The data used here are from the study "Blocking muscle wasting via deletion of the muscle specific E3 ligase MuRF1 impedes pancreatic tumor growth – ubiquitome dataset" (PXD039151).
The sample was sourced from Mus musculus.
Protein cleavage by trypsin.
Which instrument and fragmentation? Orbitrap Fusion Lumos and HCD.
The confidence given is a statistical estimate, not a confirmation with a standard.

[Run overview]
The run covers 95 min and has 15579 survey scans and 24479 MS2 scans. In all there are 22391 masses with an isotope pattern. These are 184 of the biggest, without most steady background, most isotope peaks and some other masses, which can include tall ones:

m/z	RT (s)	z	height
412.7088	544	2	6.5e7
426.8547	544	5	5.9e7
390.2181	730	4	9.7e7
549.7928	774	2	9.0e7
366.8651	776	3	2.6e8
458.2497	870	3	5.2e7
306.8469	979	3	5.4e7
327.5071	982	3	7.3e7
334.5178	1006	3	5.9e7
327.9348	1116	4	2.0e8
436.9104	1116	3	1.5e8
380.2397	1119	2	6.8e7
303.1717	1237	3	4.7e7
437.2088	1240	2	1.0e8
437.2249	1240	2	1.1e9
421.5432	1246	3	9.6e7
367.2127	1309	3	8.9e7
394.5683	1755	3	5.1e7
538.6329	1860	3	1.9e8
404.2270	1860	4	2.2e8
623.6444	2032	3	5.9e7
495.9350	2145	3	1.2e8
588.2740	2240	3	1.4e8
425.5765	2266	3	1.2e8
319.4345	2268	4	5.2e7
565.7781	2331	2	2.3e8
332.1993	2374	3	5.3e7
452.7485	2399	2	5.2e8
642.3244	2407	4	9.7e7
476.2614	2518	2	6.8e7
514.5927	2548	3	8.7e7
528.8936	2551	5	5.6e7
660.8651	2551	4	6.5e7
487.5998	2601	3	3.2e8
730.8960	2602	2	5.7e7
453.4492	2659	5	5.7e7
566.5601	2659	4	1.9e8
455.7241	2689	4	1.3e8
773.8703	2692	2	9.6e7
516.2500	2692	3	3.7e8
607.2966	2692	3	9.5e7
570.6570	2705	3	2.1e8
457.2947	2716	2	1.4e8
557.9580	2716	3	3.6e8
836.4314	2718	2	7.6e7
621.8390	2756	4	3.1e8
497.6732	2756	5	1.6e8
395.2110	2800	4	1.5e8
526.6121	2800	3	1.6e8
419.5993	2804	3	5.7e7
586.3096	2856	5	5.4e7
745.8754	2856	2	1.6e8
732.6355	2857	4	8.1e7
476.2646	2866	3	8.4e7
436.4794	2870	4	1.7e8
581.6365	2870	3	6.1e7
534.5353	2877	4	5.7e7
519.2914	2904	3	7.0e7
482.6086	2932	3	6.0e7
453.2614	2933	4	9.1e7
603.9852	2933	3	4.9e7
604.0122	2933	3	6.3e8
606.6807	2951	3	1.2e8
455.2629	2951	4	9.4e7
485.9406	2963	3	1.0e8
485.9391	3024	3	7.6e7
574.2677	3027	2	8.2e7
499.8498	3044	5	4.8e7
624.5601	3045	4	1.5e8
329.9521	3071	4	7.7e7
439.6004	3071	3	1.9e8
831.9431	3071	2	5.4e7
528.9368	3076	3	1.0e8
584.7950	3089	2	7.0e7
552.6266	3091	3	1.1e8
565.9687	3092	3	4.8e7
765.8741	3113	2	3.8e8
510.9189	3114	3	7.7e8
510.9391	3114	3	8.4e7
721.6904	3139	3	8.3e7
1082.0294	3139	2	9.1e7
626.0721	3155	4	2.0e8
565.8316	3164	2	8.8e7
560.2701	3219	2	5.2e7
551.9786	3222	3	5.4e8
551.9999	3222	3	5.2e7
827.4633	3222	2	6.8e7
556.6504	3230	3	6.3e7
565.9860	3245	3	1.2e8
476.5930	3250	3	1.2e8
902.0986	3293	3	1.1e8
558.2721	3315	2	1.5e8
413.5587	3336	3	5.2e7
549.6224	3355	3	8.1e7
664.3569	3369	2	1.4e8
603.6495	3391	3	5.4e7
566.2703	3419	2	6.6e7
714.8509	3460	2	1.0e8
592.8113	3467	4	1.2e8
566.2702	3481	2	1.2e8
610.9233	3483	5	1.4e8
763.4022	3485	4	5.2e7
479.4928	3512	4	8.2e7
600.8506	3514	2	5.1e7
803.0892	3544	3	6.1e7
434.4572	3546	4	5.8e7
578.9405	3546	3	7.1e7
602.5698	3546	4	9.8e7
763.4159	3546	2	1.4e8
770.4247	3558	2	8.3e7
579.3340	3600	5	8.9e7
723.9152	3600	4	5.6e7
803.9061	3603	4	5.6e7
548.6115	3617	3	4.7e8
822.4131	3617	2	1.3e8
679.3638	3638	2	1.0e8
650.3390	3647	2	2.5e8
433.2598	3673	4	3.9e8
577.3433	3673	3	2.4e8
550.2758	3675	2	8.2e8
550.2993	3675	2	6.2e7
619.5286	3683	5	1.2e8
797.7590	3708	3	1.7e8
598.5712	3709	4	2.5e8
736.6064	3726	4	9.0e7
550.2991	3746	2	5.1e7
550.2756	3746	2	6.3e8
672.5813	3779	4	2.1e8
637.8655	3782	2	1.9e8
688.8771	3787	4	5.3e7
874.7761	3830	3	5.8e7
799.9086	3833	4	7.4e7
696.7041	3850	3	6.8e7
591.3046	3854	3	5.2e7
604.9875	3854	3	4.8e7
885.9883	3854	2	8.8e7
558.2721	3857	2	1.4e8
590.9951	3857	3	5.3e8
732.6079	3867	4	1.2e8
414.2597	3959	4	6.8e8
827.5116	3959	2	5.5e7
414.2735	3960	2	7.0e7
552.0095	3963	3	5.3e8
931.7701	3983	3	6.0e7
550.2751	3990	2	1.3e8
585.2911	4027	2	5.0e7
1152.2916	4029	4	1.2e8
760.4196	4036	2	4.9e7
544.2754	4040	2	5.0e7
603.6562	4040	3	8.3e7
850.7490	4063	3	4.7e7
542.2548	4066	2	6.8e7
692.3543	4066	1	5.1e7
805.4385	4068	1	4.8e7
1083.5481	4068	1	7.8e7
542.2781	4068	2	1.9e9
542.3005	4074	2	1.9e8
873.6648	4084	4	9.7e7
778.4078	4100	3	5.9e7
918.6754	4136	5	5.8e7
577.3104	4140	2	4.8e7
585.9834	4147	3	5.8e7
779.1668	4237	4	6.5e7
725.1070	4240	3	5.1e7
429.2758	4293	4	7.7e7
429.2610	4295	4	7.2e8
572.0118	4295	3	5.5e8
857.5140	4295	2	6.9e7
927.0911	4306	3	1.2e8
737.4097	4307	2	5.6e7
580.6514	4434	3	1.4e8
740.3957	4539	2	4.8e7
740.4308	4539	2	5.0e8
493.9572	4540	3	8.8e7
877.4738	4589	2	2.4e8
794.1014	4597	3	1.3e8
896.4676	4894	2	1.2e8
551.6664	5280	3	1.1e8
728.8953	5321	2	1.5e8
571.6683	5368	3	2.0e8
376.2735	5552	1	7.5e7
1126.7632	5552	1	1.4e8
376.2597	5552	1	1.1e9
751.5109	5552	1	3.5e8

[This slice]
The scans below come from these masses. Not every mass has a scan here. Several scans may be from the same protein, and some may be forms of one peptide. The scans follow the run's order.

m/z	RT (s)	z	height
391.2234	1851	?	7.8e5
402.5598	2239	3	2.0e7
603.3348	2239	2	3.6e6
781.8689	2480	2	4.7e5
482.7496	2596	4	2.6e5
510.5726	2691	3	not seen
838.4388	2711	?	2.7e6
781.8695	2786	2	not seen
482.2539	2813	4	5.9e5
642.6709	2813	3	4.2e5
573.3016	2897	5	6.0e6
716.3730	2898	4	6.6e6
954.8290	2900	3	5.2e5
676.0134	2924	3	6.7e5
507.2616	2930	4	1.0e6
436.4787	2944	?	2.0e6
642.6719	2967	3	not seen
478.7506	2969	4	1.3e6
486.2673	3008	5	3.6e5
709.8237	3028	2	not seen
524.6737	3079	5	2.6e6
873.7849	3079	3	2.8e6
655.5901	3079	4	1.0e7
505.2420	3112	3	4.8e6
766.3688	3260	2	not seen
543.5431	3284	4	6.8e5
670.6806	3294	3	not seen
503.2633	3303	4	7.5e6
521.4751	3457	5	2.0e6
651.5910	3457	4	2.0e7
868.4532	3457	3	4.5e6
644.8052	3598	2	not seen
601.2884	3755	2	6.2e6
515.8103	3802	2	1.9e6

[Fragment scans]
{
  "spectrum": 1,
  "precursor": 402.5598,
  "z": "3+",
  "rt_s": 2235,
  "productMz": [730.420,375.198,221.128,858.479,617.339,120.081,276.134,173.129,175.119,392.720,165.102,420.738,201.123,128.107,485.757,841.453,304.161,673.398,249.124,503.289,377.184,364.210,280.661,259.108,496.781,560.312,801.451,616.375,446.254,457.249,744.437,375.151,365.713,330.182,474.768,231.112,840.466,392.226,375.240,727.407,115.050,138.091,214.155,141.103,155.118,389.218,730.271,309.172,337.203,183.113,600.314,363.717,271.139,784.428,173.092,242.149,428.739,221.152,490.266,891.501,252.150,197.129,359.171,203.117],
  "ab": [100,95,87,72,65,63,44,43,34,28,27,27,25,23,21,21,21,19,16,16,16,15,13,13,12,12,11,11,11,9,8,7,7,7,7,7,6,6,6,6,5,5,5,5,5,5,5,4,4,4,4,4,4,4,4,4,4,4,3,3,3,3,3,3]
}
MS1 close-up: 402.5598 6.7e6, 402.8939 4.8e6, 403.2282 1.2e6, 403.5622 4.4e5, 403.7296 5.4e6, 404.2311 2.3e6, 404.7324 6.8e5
Fragment annotation:
175.119  y1 +R
304.161  y2 +E
375.198  y3 +A
617.339  y4 +K(gg)
309.172  y4^2
730.420  y5 +L
365.713  y5^2
858.479  y6 +Q
201.123  b2 +VT
600.314  y4-NH3
840.466  y6-H2O
841.453  y6-NH3
420.738  y6-H2O^2
183.113  b2-H2O
330.182  b3-H2O
173.129  a2
214.155  internal-QL-CO
221.128  internal-TF-CO
231.112  internal-TF-H2O
242.149  internal-QL
249.124  internal-TF
276.134  internal-FQ
359.171  internal-TFQ-H2O
377.184  internal-TFQ
389.218  internal-FQL
490.266  internal-TFQL
120.081  imm F
Sequences that fit: {"VTFQLK(gg)AER": "99%"}
Protein: Myosin-4 (Myh4, Q5SX39) (or a close relative)

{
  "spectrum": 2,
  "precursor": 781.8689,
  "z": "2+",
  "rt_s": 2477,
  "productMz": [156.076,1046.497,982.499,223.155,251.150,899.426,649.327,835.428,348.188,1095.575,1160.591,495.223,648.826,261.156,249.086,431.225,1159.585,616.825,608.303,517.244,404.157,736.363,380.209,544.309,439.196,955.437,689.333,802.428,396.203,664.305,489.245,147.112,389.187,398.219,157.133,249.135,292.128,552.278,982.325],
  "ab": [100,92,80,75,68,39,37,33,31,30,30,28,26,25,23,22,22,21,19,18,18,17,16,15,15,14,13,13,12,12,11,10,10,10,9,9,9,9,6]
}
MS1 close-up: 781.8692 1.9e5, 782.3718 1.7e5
Fragment annotation:
147.112  y1 +K
261.156  y2 +N
348.188  y3 +S
495.223  y4 +M(ox)
608.303  y5 +I
736.363  y6 +Q
899.426  y7 +Y
1046.497  y8 +F
1159.585  y9 +I
404.157  b3 +SYH(ox)
517.244  b4 +I
664.305  b5 +F
955.437  b7 +YQ
431.225  y4-CH4SO
544.309  y5-CH4SO
835.428  y7-CH4SO
982.499  y8-CH4SO
489.245  a4
389.187  internal-QIM(ox)
439.196  internal-FYQ
1160.591  y9+i
Sequences that fit: {"SYH(ox)IFYQIM(ox)SNK": "30%"}
Protein: Myosin-4 (Myh4, Q5SX39) (or a close relative), if the peptide is right

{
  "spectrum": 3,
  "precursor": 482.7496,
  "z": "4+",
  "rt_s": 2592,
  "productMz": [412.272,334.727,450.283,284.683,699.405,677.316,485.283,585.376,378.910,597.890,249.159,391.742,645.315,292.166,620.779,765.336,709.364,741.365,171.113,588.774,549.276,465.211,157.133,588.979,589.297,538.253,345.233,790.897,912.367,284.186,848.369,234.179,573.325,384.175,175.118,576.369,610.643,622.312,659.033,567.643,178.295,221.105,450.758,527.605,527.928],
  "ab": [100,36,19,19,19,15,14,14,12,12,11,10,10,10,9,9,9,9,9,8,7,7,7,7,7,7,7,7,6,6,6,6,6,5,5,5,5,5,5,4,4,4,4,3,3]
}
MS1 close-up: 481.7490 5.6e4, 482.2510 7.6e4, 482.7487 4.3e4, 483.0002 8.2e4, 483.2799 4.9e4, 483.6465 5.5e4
Fragment annotation:
465.211  y4
765.336  y6 +HY
912.367  y7 +M(ox)
620.779  y11^2
677.316  y12^2 +L
741.365  y13^2 +K
171.113  b2 +VA
848.369  y7-CH4SO
588.774  y11-CH4SO^2
645.315  y12-CH4SO^2
709.364  y13-CH4SO^2
450.758  b9-NH3^2
573.325  b11-H2O^2
Sequences that fit: {"VAIYKLTGAVM(ox)HYGNM(ox)K": "90%"}
Protein: Myosin-4 (Myh4, Q5SX39)

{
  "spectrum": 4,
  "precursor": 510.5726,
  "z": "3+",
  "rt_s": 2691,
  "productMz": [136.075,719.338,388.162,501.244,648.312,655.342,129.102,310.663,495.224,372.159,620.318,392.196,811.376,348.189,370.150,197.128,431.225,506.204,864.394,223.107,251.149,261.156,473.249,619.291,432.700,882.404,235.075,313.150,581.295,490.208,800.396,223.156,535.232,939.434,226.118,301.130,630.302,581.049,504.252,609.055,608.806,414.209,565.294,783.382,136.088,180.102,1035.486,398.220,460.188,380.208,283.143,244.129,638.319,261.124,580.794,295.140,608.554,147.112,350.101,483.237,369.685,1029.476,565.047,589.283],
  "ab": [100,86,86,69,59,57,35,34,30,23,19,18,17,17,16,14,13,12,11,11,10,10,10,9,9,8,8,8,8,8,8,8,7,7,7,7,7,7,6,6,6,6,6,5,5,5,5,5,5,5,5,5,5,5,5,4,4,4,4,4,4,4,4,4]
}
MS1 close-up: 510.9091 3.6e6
Fragment annotation:
147.112  y1 +K
261.156  y2 +N
348.189  y3 +S
495.224  y4 +M(ox)
719.338  y6 +Q(-nh3)I
882.404  y7 +Y
1029.476  y8 +F
388.162  b3 +SYH
501.244  b4 +I
648.312  b5 +F
811.376  b6 +Y
1035.486  b8 +Q(-nh3)I
129.102  y1-H2O
244.129  y2-NH3
431.225  y4-CH4SO
655.342  y6-CH4SO
864.394  y7-H2O
432.700  y7-H2O^2
370.150  b3-H2O
483.237  b4-H2O
630.302  b5-H2O
223.107  a2
473.249  a4
620.318  a5
783.382  a6
223.156  internal-HI-CO
235.075  internal-M(ox)S
251.149  internal-HI
301.130  internal-YH
372.159  internal-Q(-nh3)IM(ox)
398.220  internal-HIF
136.075  imm Y
Sequences that fit: {"SYHIFYQ(-nh3)IM(ox)SNK": "65%"}
Protein: Myosin-4 (Myh4, Q5SX39) (or a close relative), if the peptide is right

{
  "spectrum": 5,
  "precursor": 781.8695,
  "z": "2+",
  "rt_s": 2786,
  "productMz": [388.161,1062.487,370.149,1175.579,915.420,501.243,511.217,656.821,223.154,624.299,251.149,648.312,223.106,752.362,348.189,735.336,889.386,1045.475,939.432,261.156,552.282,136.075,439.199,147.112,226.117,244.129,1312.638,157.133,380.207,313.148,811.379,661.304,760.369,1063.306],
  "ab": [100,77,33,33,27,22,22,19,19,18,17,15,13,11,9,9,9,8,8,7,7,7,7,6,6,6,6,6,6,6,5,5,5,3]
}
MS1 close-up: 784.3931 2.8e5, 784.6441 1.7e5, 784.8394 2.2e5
Fragment annotation:
147.112  y1 +K
261.156  y2 +N
348.189  y3 +S
511.217  y4 +M(diox)
624.299  y5 +I
752.362  y6 +Q
915.420  y7 +Y
1062.487  y8 +F
1175.579  y9 +I
1312.638  y10 +H
656.821  y10^2
388.161  b3 +SYH
501.243  b4 +I
648.312  b5 +F
811.379  b6 +Y
939.432  b7 +Q
244.129  y2-NH3
735.336  y6-NH3
1045.475  y8-NH3
370.149  b3-H2O
223.106  a2
223.154  internal-HI-CO
251.149  internal-HI
439.199  internal-FYQ
552.282  internal-IFYQ
136.075  imm Y
Sequences that fit: {"SYHIFYQIM(diox)SNK": "90%"}
Protein: Myosin-4 (Myh4, Q5SX39) (or a close relative)

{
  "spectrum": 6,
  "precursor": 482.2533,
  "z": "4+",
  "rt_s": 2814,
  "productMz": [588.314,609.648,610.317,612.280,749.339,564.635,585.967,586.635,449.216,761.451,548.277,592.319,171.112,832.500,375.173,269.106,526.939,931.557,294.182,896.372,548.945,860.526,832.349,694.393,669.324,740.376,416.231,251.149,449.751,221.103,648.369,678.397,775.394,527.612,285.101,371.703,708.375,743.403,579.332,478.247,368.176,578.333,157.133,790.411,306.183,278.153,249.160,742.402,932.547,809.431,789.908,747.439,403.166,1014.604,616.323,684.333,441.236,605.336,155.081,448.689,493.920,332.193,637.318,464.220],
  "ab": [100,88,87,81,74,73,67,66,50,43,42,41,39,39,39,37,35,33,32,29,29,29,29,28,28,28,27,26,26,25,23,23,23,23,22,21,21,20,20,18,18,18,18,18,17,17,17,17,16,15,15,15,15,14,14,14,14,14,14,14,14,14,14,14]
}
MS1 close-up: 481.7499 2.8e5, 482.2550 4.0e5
Fragment annotation:
278.153  y2 +MK
449.216  y4 +GN
612.280  y5 +Y
749.339  y6 +H
375.173  y6^2
896.372  y7 +M(ox)
448.689  y7^2
669.324  y12^2
740.376  y13^2 +K(me)
493.920  y13^3
548.277  y14^3 +Y
585.967  y15^3 +I
609.648  y16^3 +A
171.112  b2 +VA
860.526  b8
931.557  b9 +A
637.318  y12-CH4SO^2
708.375  y13-CH4SO^2
Sequences that fit: {"VAIYK(me)LTGAVM(ox)HYGNMK": "85%"}
Protein: Myosin-4 (Myh4, Q5SX39)

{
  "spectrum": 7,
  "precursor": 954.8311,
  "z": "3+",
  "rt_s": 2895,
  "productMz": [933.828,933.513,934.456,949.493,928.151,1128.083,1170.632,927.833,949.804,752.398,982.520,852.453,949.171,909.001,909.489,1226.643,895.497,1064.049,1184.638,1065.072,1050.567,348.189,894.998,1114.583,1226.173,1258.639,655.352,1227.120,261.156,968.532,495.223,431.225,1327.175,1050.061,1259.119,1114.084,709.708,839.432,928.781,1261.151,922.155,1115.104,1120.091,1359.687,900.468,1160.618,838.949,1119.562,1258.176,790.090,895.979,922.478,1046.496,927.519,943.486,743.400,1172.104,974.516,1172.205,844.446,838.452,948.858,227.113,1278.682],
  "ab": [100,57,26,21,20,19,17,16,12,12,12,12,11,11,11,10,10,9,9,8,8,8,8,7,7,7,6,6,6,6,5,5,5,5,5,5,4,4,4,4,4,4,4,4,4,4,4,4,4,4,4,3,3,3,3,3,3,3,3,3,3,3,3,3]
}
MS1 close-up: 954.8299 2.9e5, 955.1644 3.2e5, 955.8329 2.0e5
Fragment annotation:
261.156  y2 +NK
348.189  y3 +S
495.223  y4 +M(ox)
1046.496  y8
852.453  b14^2
909.001  b15^2 +I
982.520  b16^2 +F
1064.049  b17^2 +Y
1128.083  b18^2 +Q
1184.638  b19^2 +I
431.225  y4-CH4SO
227.113  b2-NH3
900.468  b15-NH3^2
1119.562  b18-NH3^2
949.171  prec-NH3^3
Sequences that fit: {"SRVTFQLKAERSYHIFYQIM(ox)SNK": "90%"}
Protein: Myosin-4 (Myh4, Q5SX39) (or a close relative)

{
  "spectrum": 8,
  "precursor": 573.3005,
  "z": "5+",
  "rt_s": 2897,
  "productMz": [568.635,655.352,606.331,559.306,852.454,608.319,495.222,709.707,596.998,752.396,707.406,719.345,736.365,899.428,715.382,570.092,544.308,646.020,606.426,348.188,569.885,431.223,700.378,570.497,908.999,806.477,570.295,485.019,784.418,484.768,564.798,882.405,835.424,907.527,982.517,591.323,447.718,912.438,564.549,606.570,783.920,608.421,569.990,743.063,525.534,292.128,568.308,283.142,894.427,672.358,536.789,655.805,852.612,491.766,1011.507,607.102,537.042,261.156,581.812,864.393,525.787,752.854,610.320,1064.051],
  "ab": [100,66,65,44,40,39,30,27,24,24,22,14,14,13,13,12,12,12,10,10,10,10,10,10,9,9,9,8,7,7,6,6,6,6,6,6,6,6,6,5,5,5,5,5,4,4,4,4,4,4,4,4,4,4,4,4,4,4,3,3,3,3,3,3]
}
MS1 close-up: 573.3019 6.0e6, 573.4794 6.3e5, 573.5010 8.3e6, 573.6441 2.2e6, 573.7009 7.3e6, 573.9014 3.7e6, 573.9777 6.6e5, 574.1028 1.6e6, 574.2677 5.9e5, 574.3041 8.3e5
The same neutral mass as scan 7, in a different charge state and at about the same time. The peaks in common include scan 7's b14^2, b15^2, b16^2, b17^2, y2, y3 and y4.
Fragment annotation:
261.156  y2 +NK
348.188  y3 +S
495.222  y4 +M(ox)
736.365  y6 +QI
899.428  y7 +Y
715.382  y17^3
591.323  b5
783.920  b13^2
852.454  b14^2 +H
568.635  b14^3
908.999  b15^2 +I
606.331  b15^3
982.517  b16^2 +F
655.352  b16^3
1064.051  b17^2 +Y
709.707  b17^3
752.396  b18^3 +Q
431.223  y4-CH4SO
544.308  y5-CH4SO
719.345  y6-NH3
835.424  y7-CH4SO
882.405  y7-NH3
569.885  prec-NH3^5
292.128  internal-YQ
784.418  b13^2+i
Sequences that fit: {"SRVTFQLKAERSYHIFYQIM(ox)SNK": "99%"}
Protein: Myosin-4 (Myh4, Q5SX39) (or a close relative)
Likely also present: NKDPLNETVVGLYQK [z=3] - b5 568.308, y6 707.406, y7 806.477, y8 907.527, b8 912.438, b9 1011.507

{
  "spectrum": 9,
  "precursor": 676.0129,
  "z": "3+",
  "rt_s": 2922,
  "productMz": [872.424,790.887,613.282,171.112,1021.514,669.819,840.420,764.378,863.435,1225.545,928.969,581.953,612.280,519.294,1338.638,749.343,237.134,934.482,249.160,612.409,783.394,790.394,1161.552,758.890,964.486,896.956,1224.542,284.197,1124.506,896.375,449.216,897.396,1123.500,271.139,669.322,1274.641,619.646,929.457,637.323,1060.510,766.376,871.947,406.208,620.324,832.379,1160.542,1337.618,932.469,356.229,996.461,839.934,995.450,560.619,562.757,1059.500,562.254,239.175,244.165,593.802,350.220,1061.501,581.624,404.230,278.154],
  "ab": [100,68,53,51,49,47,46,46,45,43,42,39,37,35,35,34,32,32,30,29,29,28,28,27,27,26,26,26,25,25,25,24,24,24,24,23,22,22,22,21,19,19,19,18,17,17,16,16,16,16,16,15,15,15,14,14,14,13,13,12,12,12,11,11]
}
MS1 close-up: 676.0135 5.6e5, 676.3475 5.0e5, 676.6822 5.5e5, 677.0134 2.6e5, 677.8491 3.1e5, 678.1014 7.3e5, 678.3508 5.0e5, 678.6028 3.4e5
Compared with scan 6, this peptide measures about 100.03 Da heavier. The peaks in common include scan 6's b2, y2, y4, y5, y6, y7 and y12^2. Moved by the same mass, divided by the ion's charge: scan 6's y13^2 to 790.394.
Fragment annotation:
278.154  y2 +MK
449.216  y4 +GN
612.280  y5 +Y
749.343  y6 +H
896.375  y7 +M(ox)
995.450  y8 +V
1123.500  y10 +GA
562.254  y10^2
1224.542  y11 +T
1337.618  y12 +L
669.322  y12^2
790.394  y13^2 +K(gg)
171.112  b2 +VA
284.197  b3 +I
832.379  y7-CH4SO
1059.500  y10-CH4SO
1160.542  y11-CH4SO
637.323  y12-CH4SO^2
519.294  internal-IYK(gg)
562.757  y10^2+i
996.461  y8+i
1124.506  y10+i
Sequences that fit: {"VAIYK(gg)LTGAVM(ox)HYGNMK": "99%"}
Protein: Myosin-4 (Myh4, Q5SX39)

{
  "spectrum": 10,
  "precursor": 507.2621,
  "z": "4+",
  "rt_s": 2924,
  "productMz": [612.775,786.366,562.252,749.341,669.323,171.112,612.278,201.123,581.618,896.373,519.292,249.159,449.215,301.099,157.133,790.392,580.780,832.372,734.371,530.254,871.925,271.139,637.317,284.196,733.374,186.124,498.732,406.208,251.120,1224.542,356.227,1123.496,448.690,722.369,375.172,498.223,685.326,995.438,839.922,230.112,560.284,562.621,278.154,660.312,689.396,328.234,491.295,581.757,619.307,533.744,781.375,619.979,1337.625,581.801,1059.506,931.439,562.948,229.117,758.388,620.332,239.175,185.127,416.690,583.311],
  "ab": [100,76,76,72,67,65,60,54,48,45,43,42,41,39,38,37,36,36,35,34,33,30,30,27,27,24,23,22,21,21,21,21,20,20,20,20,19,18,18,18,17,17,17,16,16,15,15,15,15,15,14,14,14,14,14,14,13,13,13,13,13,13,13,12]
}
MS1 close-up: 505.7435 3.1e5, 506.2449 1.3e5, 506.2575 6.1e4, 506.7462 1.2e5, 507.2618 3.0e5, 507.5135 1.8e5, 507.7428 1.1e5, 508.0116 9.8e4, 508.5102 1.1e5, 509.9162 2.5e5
Same neutral mass as scan 9, in a different charge state and at about the same time. The peaks in common include that scan's y7, y8, y10, y10^2, y11, y12, y12^2 and y13^2.
Fragment annotation:
278.154  y2 +MK
449.215  y4 +GN
612.278  y5 +Y
749.341  y6 +H
375.172  y6^2
896.373  y7 +M(ox)
448.690  y7^2
995.438  y8 +V
498.223  y8^2
533.744  y9^2 +A
1123.496  y10 +G
562.252  y10^2
1224.542  y11 +T
612.775  y11^2
1337.625  y12 +L
669.323  y12^2
790.392  y13^2 +K(gg)
871.925  y14^2 +Y
581.618  y14^3
619.307  y15^3 +I
171.112  b2 +VA
284.196  b3 +I
689.396  b5 +YK(gg)
832.372  y7-CH4SO
416.690  y7-CH4SO^2
931.439  y8-CH4SO
1059.506  y10-CH4SO
530.254  y10-CH4SO^2
580.780  y11-CH4SO^2
637.317  y12-CH4SO^2
660.312  y12-H2O^2
758.388  y13-CH4SO^2
781.375  y13-H2O^2
839.922  y14-CH4SO^2
157.133  internal-AI-CO
185.127  internal-AI
230.112  internal-TGA
328.234  internal-K(gg)L-CO
356.227  internal-K(gg)L
406.208  internal-YK(gg)
519.292  internal-IYK(gg)
Sequences that fit: {"VAIYK(gg)LTGAVM(ox)HYGNMK": "99%"}
Protein: Myosin-4 (Myh4, Q5SX39)

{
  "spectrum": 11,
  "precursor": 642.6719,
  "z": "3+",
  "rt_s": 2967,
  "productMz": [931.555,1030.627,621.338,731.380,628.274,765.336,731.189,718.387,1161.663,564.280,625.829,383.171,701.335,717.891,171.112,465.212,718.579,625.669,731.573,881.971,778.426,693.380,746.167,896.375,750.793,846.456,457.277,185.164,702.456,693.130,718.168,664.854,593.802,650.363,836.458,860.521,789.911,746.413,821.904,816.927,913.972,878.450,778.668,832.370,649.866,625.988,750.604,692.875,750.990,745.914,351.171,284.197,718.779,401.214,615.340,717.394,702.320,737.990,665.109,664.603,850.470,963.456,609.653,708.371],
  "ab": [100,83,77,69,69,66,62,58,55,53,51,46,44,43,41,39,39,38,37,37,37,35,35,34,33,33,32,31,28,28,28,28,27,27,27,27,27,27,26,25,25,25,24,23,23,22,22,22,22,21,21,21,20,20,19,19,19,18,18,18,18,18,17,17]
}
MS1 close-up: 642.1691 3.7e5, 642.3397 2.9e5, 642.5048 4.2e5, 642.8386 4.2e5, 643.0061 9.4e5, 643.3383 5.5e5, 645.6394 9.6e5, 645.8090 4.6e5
Same neutral mass as scan 6, in a different charge state, but 3 min later. A modification may sit on another residue here, which would move the fragments between the two sites. The peaks in common include scan 6's b2, b8, b9 and y7.
Fragment annotation:
465.212  y4
628.274  y5 +Y
765.336  y6 +H
383.171  y6^2
896.375  y7 +M
821.904  y14^2
878.450  y15^2 +I
913.972  y16^2 +A
171.112  b2 +VA
284.197  b3 +I
702.456  b6 +YK(me)L
860.521  b8 +TG
931.555  b9 +A
1030.627  b10 +V
1161.663  b11 +M
649.866  b12^2 +H
816.927  b15^2 +YGN
401.214  y4-CH4SO
564.280  y5-CH4SO
701.335  y6-CH4SO
351.171  y6-CH4SO^2
832.370  y7-CH4SO
731.380  y13-H2O^2
789.911  y14-CH4SO^2
881.971  y16-CH4SO^2
457.277  b9-H2O^2
621.338  prec-CH4SO^3
650.363  b12^2+i
Sequences that fit: {"VAIYK(me)LTGAVMHYGNM(ox)K": "85%"}
Protein: Myosin-4 (Myh4, Q5SX39)

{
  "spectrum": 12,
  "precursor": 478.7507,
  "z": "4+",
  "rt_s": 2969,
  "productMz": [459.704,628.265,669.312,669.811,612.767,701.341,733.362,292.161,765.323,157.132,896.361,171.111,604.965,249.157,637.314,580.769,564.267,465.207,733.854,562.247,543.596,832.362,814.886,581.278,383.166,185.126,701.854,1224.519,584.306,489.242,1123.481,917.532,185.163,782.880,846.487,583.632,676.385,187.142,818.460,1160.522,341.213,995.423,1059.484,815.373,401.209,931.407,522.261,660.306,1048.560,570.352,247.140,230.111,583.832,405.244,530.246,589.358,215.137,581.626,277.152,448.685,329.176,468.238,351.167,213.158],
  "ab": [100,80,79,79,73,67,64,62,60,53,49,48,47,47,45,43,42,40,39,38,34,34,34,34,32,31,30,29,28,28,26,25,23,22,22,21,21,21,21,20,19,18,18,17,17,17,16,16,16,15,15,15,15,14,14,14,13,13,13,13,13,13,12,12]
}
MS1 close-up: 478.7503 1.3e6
Against scan 3, the neutral mass is about 16.00 Da lighter. The peaks in common include that scan's b2, y4 and y6. Shifted by that mass, divided by the ion's charge: scan 3's y7 to 896.361, y11^2 to 612.767, y12^2 to 669.312, y13^2 to 733.362.
Fragment annotation:
465.207  y4
628.265  y5 +Y
765.323  y6 +H
383.166  y6^2
896.361  y7 +M
448.685  y7^2
995.423  y8 +V
1123.481  y10 +GA
562.247  y10^2
1224.519  y11 +T
612.767  y11^2
669.312  y12^2 +L
733.362  y13^2 +K
489.242  y13^3
814.886  y14^2 +Y
543.596  y14^3
604.965  y16^3 +AI
171.111  b2 +VA
846.487  b8
917.532  b9 +A
401.209  y4-CH4SO
564.267  y5-CH4SO
351.167  y6-CH4SO^2
832.362  y7-CH4SO
1059.484  y10-CH4SO
530.246  y10-CH4SO^2
580.769  y11-CH4SO^2
637.314  y12-CH4SO^2
660.306  y12-H2O^2
230.111  internal-TGA
329.176  internal-TGAV
405.244  internal-IYK
669.811  y12^2+i
Sequences that fit: {"VAIYKLTGAVMHYGNM(ox)K": "99%"}
Protein: Myosin-4 (Myh4, Q5SX39)

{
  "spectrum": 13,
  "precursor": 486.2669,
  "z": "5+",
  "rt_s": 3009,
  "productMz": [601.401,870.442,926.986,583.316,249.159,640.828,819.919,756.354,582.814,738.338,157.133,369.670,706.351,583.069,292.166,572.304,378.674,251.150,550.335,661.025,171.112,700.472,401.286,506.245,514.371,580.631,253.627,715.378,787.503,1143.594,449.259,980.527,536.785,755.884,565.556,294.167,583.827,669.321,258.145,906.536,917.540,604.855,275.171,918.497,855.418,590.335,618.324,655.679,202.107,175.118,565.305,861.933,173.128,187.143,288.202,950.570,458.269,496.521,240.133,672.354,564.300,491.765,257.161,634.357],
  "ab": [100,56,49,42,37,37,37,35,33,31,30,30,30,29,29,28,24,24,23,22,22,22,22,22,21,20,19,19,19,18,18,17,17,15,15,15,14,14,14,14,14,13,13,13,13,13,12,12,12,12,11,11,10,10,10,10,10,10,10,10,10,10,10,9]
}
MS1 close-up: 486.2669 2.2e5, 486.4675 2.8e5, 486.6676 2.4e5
Compared with scan 3, this peptide measures about 499.33 Da heavier. Shared peaks include that scan's b2. Shifted by that mass, divided by the ion's charge: that scan's y11^2 to 870.442 (y15^2 here), y12^2 to 926.986 (y16^2 here).
Fragment annotation:
275.171  y2 +QK
550.335  y4 +FK
980.527  y8
1143.594  y9 +Y
572.304  y9^2
640.828  y10^2 +H
706.351  y11^2 +M
755.884  y12^2 +V
819.919  y14^2 +GA
870.442  y15^2 +T
580.631  y15^3
926.986  y16^2 +L
618.324  y16^3
661.025  y17^3 +K
715.378  y18^3 +Y
171.112  b2 +VA
917.540  b9
257.161  y2-H2O
258.145  y2-NH3
861.933  y15-NH3^2
634.357  b12-NH3^2
Sequences that fit: {"VAIYKLTGAVMHYGNMKFKQK": "99%"}
Protein: Myosin-4 (Myh4, Q5SX39)

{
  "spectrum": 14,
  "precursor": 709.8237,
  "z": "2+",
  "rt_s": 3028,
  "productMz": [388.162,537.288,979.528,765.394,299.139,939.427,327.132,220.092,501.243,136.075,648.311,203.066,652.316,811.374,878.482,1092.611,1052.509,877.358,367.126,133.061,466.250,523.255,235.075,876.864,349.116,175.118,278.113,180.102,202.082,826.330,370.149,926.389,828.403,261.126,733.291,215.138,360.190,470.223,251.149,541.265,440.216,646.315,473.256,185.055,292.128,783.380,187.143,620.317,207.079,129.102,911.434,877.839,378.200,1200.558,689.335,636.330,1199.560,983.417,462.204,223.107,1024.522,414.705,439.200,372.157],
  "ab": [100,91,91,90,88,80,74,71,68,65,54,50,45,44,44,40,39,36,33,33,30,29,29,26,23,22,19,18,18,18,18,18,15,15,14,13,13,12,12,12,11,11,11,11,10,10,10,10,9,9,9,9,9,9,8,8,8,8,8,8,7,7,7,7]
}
Compared with scan 5, the neutral mass is about 144.09 Da lighter. The peaks in common include that scan's b3, b4, b5, b6 and b7. Shifted by that mass: that scan's y4 to 367.126 (y3 here).
Fragment annotation:
133.061  y1 +N
220.092  y2 +S
367.126  y3 +M(ox)
388.162  b3 +SYH
501.243  b4 +I
648.311  b5 +F
811.374  b6 +Y
939.427  b7 +Q
470.223  b7^2
1052.509  b8 +I
1199.560  b9 +M(ox)
202.082  y2-H2O
203.066  y2-NH3
349.116  y3-H2O
462.204  y4-H2O
370.149  b3-H2O
223.107  a2
620.317  a5
783.380  a6
911.434  a7
1024.522  a8
207.079  internal-M(ox)S-CO
235.075  internal-M(ox)S
251.149  internal-HI
261.126  internal-IM(ox)
292.128  internal-YQ
136.075  imm Y
1200.558  b9+i
Sequences that fit: {"SYHIFYQIM(ox)SN": "99%"}
Protein: Myosin-4 (Myh4, Q5SX39) (or a close relative)

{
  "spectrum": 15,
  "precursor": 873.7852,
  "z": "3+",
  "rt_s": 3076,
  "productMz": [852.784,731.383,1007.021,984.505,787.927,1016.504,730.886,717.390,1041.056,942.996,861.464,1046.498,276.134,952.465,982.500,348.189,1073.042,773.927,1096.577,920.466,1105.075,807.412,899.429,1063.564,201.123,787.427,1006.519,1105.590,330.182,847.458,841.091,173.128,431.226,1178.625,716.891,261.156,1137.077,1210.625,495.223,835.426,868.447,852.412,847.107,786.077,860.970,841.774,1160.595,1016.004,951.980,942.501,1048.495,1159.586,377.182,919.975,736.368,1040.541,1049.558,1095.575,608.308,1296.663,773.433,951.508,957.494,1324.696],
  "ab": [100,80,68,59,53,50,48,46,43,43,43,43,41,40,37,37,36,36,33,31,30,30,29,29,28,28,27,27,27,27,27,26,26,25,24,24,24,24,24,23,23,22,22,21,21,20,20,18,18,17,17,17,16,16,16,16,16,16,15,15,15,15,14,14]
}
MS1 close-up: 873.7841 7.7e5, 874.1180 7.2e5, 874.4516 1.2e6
Relative to scan 8, this peptide measures about 243.13 Da lighter. The peaks in common include scan 8's y2, y4, y6 and y7. Moved by the same mass, divided by the ion's charge: that scan's b5 to 348.189 (b3 here), b14^2 to 730.886 (b12^2 here), b15^2 to 787.427 (b13^2 here), b16^2 to 860.970 (b14^2 here), b17^2 to 942.501 (b15^2 here).
Fragment annotation:
261.156  y2 +NK
495.223  y4 +M(ox)S
608.308  y5 +I
736.368  y6 +Q
899.429  y7 +Y
1046.498  y8 +F
1159.586  y9 +I
1296.663  y10 +H
1016.004  y16^2
201.123  b2 +VT
348.189  b3 +F
730.886  b12^2
787.427  b13^2 +I
860.970  b14^2 +F
942.501  b15^2 +Y
1006.519  b16^2 +Q
431.226  y4-CH4SO
835.426  y7-CH4SO
982.500  y8-CH4SO
1007.021  y16-H2O^2
1063.564  y17-H2O^2
330.182  b3-H2O
173.128  a2
377.182  internal-TFQ
731.383  b12^2+i
1160.595  y9+i
Sequences that fit: {"VTFQLKAERSYHIFYQIM(ox)SNK": "99%"}
Protein: Myosin-4 (Myh4, Q5SX39) (or a close relative)

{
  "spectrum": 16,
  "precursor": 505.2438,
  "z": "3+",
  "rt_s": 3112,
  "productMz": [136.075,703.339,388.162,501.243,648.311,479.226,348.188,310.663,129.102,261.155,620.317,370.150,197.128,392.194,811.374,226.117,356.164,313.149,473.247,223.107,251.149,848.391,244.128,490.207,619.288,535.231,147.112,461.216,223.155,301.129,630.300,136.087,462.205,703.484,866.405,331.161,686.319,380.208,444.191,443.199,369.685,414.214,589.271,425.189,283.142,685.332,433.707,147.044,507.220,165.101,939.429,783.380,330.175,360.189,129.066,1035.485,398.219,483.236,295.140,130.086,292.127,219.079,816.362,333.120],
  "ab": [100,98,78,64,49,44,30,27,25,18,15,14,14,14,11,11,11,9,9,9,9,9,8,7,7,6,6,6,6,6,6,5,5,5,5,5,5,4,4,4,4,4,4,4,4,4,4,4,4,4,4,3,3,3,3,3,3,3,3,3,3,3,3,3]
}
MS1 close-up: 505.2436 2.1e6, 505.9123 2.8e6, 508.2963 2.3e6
Against scan 5, this peptide measures about 49.01 Da lighter. The peaks in common include that scan's b3, b4, b5, b6, y1, y2 and y3. Moved by the same mass: that scan's y6 to 703.339, y7 to 866.405.
Fragment annotation:
147.112  y1 +K
261.155  y2 +N
348.188  y3 +S
479.226  y4 +M
703.339  y6 +Q(-nh3)I
866.405  y7 +Y
433.707  y7^2
388.162  b3 +SYH
501.243  b4 +I
648.311  b5 +F
811.374  b6 +Y
1035.485  b8 +Q(-nh3)I
129.102  y1-H2O
130.086  y1-NH3
244.128  y2-NH3
330.175  y3-H2O
331.161  y3-NH3
461.216  y4-H2O
462.205  y4-NH3
685.332  y6-H2O
686.319  y6-NH3
848.391  y7-H2O
425.189  y7-NH3^2
370.150  b3-H2O
483.236  b4-H2O
630.300  b5-H2O
223.107  a2
473.247  a4
620.317  a5
783.380  a6
219.079  internal-MS
223.155  internal-HI-CO
251.149  internal-HI
301.129  internal-YH
333.120  internal-MSN
356.164  internal-Q(-nh3)IM
398.219  internal-HIF
414.214  internal-YHI
136.075  imm Y
Sequences that fit: {"SYHIFYQ(-nh3)IMSNK": "65%"}
Protein: Myosin-4 (Myh4, Q5SX39) (or a close relative), if the peptide is right

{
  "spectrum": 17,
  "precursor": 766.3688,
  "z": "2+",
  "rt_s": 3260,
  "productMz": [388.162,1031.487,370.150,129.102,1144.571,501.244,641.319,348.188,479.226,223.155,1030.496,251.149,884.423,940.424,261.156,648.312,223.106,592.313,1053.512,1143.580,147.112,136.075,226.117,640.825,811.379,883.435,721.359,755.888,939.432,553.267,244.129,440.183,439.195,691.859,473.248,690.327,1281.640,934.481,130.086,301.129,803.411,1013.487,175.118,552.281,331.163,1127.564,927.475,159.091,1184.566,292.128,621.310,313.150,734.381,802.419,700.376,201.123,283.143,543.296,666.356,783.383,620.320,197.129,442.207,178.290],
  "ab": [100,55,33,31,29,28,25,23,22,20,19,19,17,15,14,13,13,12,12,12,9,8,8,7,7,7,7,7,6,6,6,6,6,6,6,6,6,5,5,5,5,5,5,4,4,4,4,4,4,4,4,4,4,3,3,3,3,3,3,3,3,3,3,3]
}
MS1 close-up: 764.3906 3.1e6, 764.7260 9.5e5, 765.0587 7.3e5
Against scan 5, the neutral mass is about 31.00 Da lighter. Shared peaks include that scan's b3, b4, b5, b6, y1, y2 and y3. Shifted by that mass: scan 5's y6 to 721.359, y7 to 884.423, y8 to 1031.487, y9 to 1144.571, y10 to 1281.640.
Fragment annotation:
147.112  y1 +K
261.156  y2 +N
348.188  y3 +S
479.226  y4 +M
592.313  y5 +I
721.359  y6 +Q(deam)
884.423  y7 +Y
1031.487  y8 +F
1144.571  y9 +I
1281.640  y10 +H
641.319  y10^2
388.162  b3 +SYH
501.244  b4 +I
648.312  b5 +F
811.379  b6 +Y
940.424  b7 +Q(deam)
1053.512  b8 +I
1184.566  b9 +M
129.102  y1-H2O
130.086  y1-NH3
244.129  y2-NH3
331.163  y3-NH3
1013.487  y8-H2O
1127.564  y9-NH3
370.150  b3-H2O
223.106  a2
473.248  a4
620.320  a5
783.383  a6
223.155  internal-HI-CO
251.149  internal-HI
301.129  internal-YH
440.183  internal-FYQ(deam)
553.267  internal-IFYQ(deam)
136.075  imm Y
Sequences that fit: {"SYHIFYQ(deam)IMSNK": "99%"}
Protein: Myosin-4 (Myh4, Q5SX39) (or a close relative)

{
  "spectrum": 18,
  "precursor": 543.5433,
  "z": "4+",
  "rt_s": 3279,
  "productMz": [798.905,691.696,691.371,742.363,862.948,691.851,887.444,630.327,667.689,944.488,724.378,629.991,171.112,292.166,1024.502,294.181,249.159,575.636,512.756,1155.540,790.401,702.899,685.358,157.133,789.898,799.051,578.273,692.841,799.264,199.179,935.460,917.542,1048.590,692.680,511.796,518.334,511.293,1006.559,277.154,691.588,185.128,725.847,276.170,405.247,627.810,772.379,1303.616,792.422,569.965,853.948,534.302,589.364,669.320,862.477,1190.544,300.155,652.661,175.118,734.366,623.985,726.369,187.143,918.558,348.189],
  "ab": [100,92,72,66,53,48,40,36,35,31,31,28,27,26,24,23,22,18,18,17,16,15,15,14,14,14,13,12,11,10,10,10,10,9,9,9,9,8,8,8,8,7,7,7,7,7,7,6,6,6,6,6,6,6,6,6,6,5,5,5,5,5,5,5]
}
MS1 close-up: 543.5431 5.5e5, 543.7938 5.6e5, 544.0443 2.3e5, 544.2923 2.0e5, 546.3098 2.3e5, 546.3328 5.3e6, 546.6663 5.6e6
Compared with scan 13, the neutral mass is about 256.15 Da lighter. Recurring here: scan 13's b2 and b9. Moved by the same mass, divided by the ion's charge: scan 13's y4 to 294.181 (y2 here), y8 to 724.378 (y6 here), y9 to 887.444 (y7 here), y10^2 to 512.756 (y8^2 here), y11^2 to 578.273 (y9^2 here).
Fragment annotation:
294.181  y2 +FK
724.378  y6
887.444  y7 +Y
1024.502  y8 +H
512.756  y8^2
1155.540  y9 +M
578.273  y9^2
627.810  y10^2 +V
691.851  y12^2 +GA
742.363  y13^2 +T
798.905  y14^2 +L
862.948  y15^2 +K
575.636  y15^3
944.488  y16^2 +Y
629.991  y16^3
667.689  y17^3 +I
691.371  y18^3 +A
171.112  b2 +VA
917.542  b9
276.170  y2-H2O
277.154  y2-NH3
405.247  y3-NH3
789.898  y14-H2O^2
790.401  y14-NH3^2
853.948  y15-H2O^2
157.133  internal-AI-CO
185.128  internal-AI
292.166  internal-YK
348.189  internal-AIY
518.334  internal-IYKL
630.327  y16^3+i
Sequences that fit: {"VAIYKLTGAVMHYGNMKFK": "99%"}
Protein: Myosin-4 (Myh4, Q5SX39)

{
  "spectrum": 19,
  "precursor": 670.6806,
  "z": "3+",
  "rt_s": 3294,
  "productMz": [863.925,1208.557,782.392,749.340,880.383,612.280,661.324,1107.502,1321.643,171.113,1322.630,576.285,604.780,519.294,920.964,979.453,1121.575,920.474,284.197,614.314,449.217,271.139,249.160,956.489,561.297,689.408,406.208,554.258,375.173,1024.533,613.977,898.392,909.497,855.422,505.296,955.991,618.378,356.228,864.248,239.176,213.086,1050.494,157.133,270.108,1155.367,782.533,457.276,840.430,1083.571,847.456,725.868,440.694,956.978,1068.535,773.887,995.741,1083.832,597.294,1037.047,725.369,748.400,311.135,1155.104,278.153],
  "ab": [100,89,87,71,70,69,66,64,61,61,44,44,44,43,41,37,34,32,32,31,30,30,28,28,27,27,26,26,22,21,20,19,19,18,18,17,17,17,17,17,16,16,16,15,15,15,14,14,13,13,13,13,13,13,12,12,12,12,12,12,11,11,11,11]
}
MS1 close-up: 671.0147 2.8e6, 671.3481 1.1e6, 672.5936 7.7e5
Against scan 9, the neutral mass is about 16.00 Da lighter. Shared peaks include that scan's b2, b3, y2, y4, y5 and y6. Moved by the same mass, divided by the ion's charge: that scan's y7 to 880.383, y8 to 979.453, y10 to 1107.502, y10^2 to 554.258, y11 to 1208.557.
Fragment annotation:
278.153  y2 +MK
449.217  y4 +GN
612.280  y5 +Y
749.340  y6 +H
375.173  y6^2
880.383  y7 +M
440.694  y7^2
979.453  y8 +V
1050.494  y9 +A
1107.502  y10 +G
554.258  y10^2
1208.557  y11 +T
604.780  y11^2
1321.643  y12 +L
661.324  y12^2
782.392  y13^2 +K(gg)
863.925  y14^2 +Y
576.285  y14^3
920.474  y15^2 +I
613.977  y15^3
955.991  y16^2 +A
171.113  b2 +VA
284.197  b3 +I
773.887  y13-NH3^2
356.228  internal-K(gg)L
406.208  internal-YK(gg)
457.276  internal-K(gg)LT
519.294  internal-IYK(gg)
614.314  y15^3+i
956.489  y16^2+i
Sequences that fit: {"VAIYK(gg)LTGAVMHYGNMK": "99%"}
Protein: Myosin-4 (Myh4, Q5SX39)

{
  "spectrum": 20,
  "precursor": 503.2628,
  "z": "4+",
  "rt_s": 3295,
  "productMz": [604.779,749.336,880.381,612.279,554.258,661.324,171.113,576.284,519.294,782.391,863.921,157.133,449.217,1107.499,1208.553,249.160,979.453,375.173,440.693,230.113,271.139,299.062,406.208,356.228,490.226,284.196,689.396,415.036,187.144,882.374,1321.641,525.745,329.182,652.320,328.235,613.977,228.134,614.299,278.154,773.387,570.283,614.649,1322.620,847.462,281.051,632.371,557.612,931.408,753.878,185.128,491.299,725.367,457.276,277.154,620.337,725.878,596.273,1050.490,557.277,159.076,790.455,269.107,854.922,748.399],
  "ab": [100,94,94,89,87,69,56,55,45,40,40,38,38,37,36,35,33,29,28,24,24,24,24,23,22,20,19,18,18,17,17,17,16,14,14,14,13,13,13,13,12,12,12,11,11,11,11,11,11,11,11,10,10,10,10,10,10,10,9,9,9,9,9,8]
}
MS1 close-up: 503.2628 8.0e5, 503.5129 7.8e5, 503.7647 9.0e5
Same neutral mass as scan 19, at another charge and at about the same time. Shared peaks include scan 19's y11, y11^2, y12, y12^2, y13^2, y14^2, y14^3 and y15^3.
Fragment annotation:
278.154  y2 +MK
449.217  y4 +GN
612.279  y5 +Y
749.336  y6 +H
375.173  y6^2
880.381  y7 +M
440.693  y7^2
979.453  y8 +V
490.226  y8^2
1050.490  y9 +A
525.745  y9^2
1107.499  y10 +G
554.258  y10^2
1208.553  y11 +T
604.779  y11^2
1321.641  y12 +L
661.324  y12^2
782.391  y13^2 +K(gg)
863.921  y14^2 +Y
576.284  y14^3
613.977  y15^3 +I
171.113  b2 +VA
284.196  b3 +I
689.396  b5 +YK(gg)
596.273  y11-NH3^2
652.320  y12-H2O^2
773.387  y13-H2O^2
854.922  y14-H2O^2
157.133  internal-AI-CO
159.076  internal-TG
185.128  internal-AI
228.134  internal-GAV
230.113  internal-TGA
249.160  internal-IY-CO
269.107  internal-MH
277.154  internal-IY
328.235  internal-K(gg)L-CO
329.182  internal-TGAV
356.228  internal-K(gg)L
406.208  internal-YK(gg)
457.276  internal-K(gg)LT
519.294  internal-IYK(gg)
620.337  internal-YK(gg)LT
632.371  internal-IYK(gg)L
Sequences that fit: {"VAIYK(gg)LTGAVMHYGNMK": "99%"}
Protein: Myosin-4 (Myh4, Q5SX39)

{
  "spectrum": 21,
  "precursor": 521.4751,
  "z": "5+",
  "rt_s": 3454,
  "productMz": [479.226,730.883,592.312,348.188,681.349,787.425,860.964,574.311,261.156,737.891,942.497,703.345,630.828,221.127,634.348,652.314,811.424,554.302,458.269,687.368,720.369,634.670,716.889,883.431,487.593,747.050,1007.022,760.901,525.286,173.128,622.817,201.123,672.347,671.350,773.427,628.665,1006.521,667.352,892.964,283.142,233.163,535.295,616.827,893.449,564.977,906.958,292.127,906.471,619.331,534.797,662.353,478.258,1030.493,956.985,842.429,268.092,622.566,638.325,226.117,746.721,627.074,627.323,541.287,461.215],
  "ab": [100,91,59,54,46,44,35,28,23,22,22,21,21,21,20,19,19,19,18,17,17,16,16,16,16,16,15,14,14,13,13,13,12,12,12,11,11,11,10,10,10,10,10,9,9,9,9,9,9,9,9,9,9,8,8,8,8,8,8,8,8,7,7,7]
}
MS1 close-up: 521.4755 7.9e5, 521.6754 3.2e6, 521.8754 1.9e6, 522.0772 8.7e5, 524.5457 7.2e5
Against scan 15, the neutral mass is about 15.99 Da lighter. Shared peaks include that scan's b2, b3, b12^2, b13^2, b14^2, b15^2, b16^2 and y2. Moved by the same mass: scan 15's y4 to 479.226, y5 to 592.312, y6 to 720.369, y7 to 883.431, y8 to 1030.493.
Fragment annotation:
261.156  y2 +NK
479.226  y4 +MS
592.312  y5 +I
720.369  y6 +Q
883.431  y7 +Y
1030.493  y8 +F
672.347  y16^3
201.123  b2 +VT
348.188  b3 +F
662.353  b11^2
730.883  b12^2 +H
487.593  b12^3
787.425  b13^2 +I
525.286  b13^3
860.964  b14^2 +F
574.311  b14^3
942.497  b15^2 +Y
628.665  b15^3
1006.521  b16^2 +Q
671.350  b16^3
461.215  y4-H2O
703.345  y6-NH3
173.128  a2
292.127  internal-YQ
1007.022  b16^2+i
Sequences that fit: {"VTFQLKAERSYHIFYQIMSNK": "99%"}
Protein: Myosin-4 (Myh4, Q5SX39) (or a close relative)

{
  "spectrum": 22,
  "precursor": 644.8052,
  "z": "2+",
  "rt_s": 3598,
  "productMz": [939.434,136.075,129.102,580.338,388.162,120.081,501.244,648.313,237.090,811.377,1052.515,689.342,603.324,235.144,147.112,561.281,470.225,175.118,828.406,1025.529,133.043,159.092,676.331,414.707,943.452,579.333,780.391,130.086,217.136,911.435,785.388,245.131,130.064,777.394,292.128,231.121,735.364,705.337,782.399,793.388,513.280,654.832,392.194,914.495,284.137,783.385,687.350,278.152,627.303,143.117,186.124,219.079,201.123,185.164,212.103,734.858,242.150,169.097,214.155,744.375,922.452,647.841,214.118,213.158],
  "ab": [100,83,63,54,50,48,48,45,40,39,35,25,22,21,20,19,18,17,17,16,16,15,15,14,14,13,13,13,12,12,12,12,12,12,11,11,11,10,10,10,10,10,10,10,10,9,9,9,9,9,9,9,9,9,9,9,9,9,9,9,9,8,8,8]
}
Against scan 14, the neutral mass is about 130.04 Da lighter. Shared peaks include that scan's b3, b4, b5, b6, b7, b7^2 and b8. Moved by the same mass: that scan's y3 to 237.090 (y2 here).
Fragment annotation:
237.090  y2 +MS
388.162  b3 +SYH
501.244  b4 +I
648.313  b5 +F
811.377  b6 +Y
939.434  b7 +Q
470.225  b7^2
1052.515  b8 +I
219.079  y2-H2O
783.385  a6
911.435  a7
214.155  internal-QI-CO
217.136  internal-IM-CO
242.150  internal-QI
245.131  internal-IM
292.128  internal-YQ
561.281  internal-YHIF
120.081  imm F
136.075  imm Y
Sequences that fit: {"SYHIFYQIMS": "99%"}
Protein: Myosin-4 (Myh4, Q5SX39) (or a close relative)

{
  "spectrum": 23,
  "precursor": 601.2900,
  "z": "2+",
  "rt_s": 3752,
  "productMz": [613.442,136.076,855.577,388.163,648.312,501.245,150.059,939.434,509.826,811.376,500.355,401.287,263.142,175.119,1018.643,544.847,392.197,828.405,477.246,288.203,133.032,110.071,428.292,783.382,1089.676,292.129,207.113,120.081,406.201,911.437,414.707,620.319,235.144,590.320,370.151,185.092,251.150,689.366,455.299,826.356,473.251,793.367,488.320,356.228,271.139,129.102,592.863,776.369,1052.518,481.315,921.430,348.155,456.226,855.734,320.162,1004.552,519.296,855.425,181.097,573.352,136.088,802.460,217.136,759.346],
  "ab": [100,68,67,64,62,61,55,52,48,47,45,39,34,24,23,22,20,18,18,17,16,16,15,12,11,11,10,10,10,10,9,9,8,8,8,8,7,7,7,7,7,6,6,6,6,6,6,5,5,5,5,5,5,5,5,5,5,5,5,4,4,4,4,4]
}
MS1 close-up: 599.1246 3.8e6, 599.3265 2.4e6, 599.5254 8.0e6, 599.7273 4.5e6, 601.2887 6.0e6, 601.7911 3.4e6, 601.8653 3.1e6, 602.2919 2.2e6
Relative to scan 22, the neutral mass is about 87.03 Da lighter. The peaks in common include scan 22's b3, b4, b5, b6, b7 and b8. Moved by the same mass: that scan's y2 to 150.059 (y1 here).
Fragment annotation:
150.059  y1 +M
263.142  y2 +I
388.163  b3 +SYH
501.245  b4 +I
648.312  b5 +F
811.376  b6 +Y
939.434  b7 +Q
1052.518  b8 +I
370.151  b3-H2O
793.367  b6-H2O
921.430  b7-H2O
473.251  a4
620.319  a5
783.382  a6
911.437  a7
251.150  internal-HI
292.129  internal-YQ
110.071  imm H
120.081  imm F
136.076  imm Y
Sequences that fit: {"SYHIFYQIM": "99%"}
Protein: Myosin-4 (Myh4, Q5SX39) (or a close relative)

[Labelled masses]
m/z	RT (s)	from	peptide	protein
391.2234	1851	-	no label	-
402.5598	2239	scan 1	VTFQLK(gg)AER	Myh4 (or a close relative)
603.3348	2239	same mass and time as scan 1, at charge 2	VTFQLK(gg)AER	Myh4 (or a close relative)
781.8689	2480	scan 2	SYH(ox)IFYQIM(ox)SNK (only a guess)	Myh4 (or a close relative), if the peptide is right
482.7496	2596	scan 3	VAIYKLTGAVM(ox)HYGNM(ox)K	Myh4
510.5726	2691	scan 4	SYHIFYQ(-nh3)IM(ox)SNK (uncertain)	Myh4 (or a close relative), if the peptide is right
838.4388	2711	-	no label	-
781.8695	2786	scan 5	SYHIFYQIM(diox)SNK	Myh4 (or a close relative)
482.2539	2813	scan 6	VAIYK(me)LTGAVM(ox)HYGNMK	Myh4
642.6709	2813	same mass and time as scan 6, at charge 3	VAIYK(me)LTGAVM(ox)HYGNMK	Myh4
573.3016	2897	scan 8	SRVTFQLKAERSYHIFYQIM(ox)SNK	Myh4 (or a close relative)
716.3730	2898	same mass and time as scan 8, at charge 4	SRVTFQLKAERSYHIFYQIM(ox)SNK	Myh4 (or a close relative)
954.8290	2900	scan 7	SRVTFQLKAERSYHIFYQIM(ox)SNK	Myh4 (or a close relative)
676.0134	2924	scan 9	VAIYK(gg)LTGAVM(ox)HYGNMK	Myh4
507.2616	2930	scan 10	VAIYK(gg)LTGAVM(ox)HYGNMK	Myh4
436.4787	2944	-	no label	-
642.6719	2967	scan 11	VAIYK(me)LTGAVMHYGNM(ox)K	Myh4
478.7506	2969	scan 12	VAIYKLTGAVMHYGNM(ox)K	Myh4
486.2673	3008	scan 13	VAIYKLTGAVMHYGNMKFKQK	Myh4
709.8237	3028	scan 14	SYHIFYQIM(ox)SN	Myh4 (or a close relative)
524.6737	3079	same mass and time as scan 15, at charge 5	VTFQLKAERSYHIFYQIM(ox)SNK	Myh4 (or a close relative)
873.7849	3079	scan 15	VTFQLKAERSYHIFYQIM(ox)SNK	Myh4 (or a close relative)
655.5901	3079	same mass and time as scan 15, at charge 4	VTFQLKAERSYHIFYQIM(ox)SNK	Myh4 (or a close relative)
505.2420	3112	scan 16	SYHIFYQ(-nh3)IMSNK (uncertain)	Myh4 (or a close relative), if the peptide is right
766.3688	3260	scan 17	SYHIFYQ(deam)IMSNK	Myh4 (or a close relative)
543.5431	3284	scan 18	VAIYKLTGAVMHYGNMKFK	Myh4
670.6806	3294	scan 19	VAIYK(gg)LTGAVMHYGNMK	Myh4
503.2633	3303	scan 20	VAIYK(gg)LTGAVMHYGNMK	Myh4
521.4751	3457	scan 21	VTFQLKAERSYHIFYQIMSNK	Myh4 (or a close relative)
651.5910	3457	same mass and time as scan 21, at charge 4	VTFQLKAERSYHIFYQIMSNK	Myh4 (or a close relative)
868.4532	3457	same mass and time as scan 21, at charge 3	VTFQLKAERSYHIFYQIMSNK	Myh4 (or a close relative)
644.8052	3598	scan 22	SYHIFYQIMS	Myh4 (or a close relative)
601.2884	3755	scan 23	SYHIFYQIM	Myh4 (or a close relative)
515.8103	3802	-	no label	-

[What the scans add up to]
- Scans 1, 3, 5, 6, 7, 8, 9, 10, 11, 12, 13, 14, 15, 17, 18, 19, 20, 21, 22 and 23: 10 peptides of Myosin-4 (Myh4, Q5SX39). These scans cover residues 274-296 and 350-370 of its 1939 residues. 7 of the peptides could also come from a close relative. Scans 2, 4 and 16 may belong here too.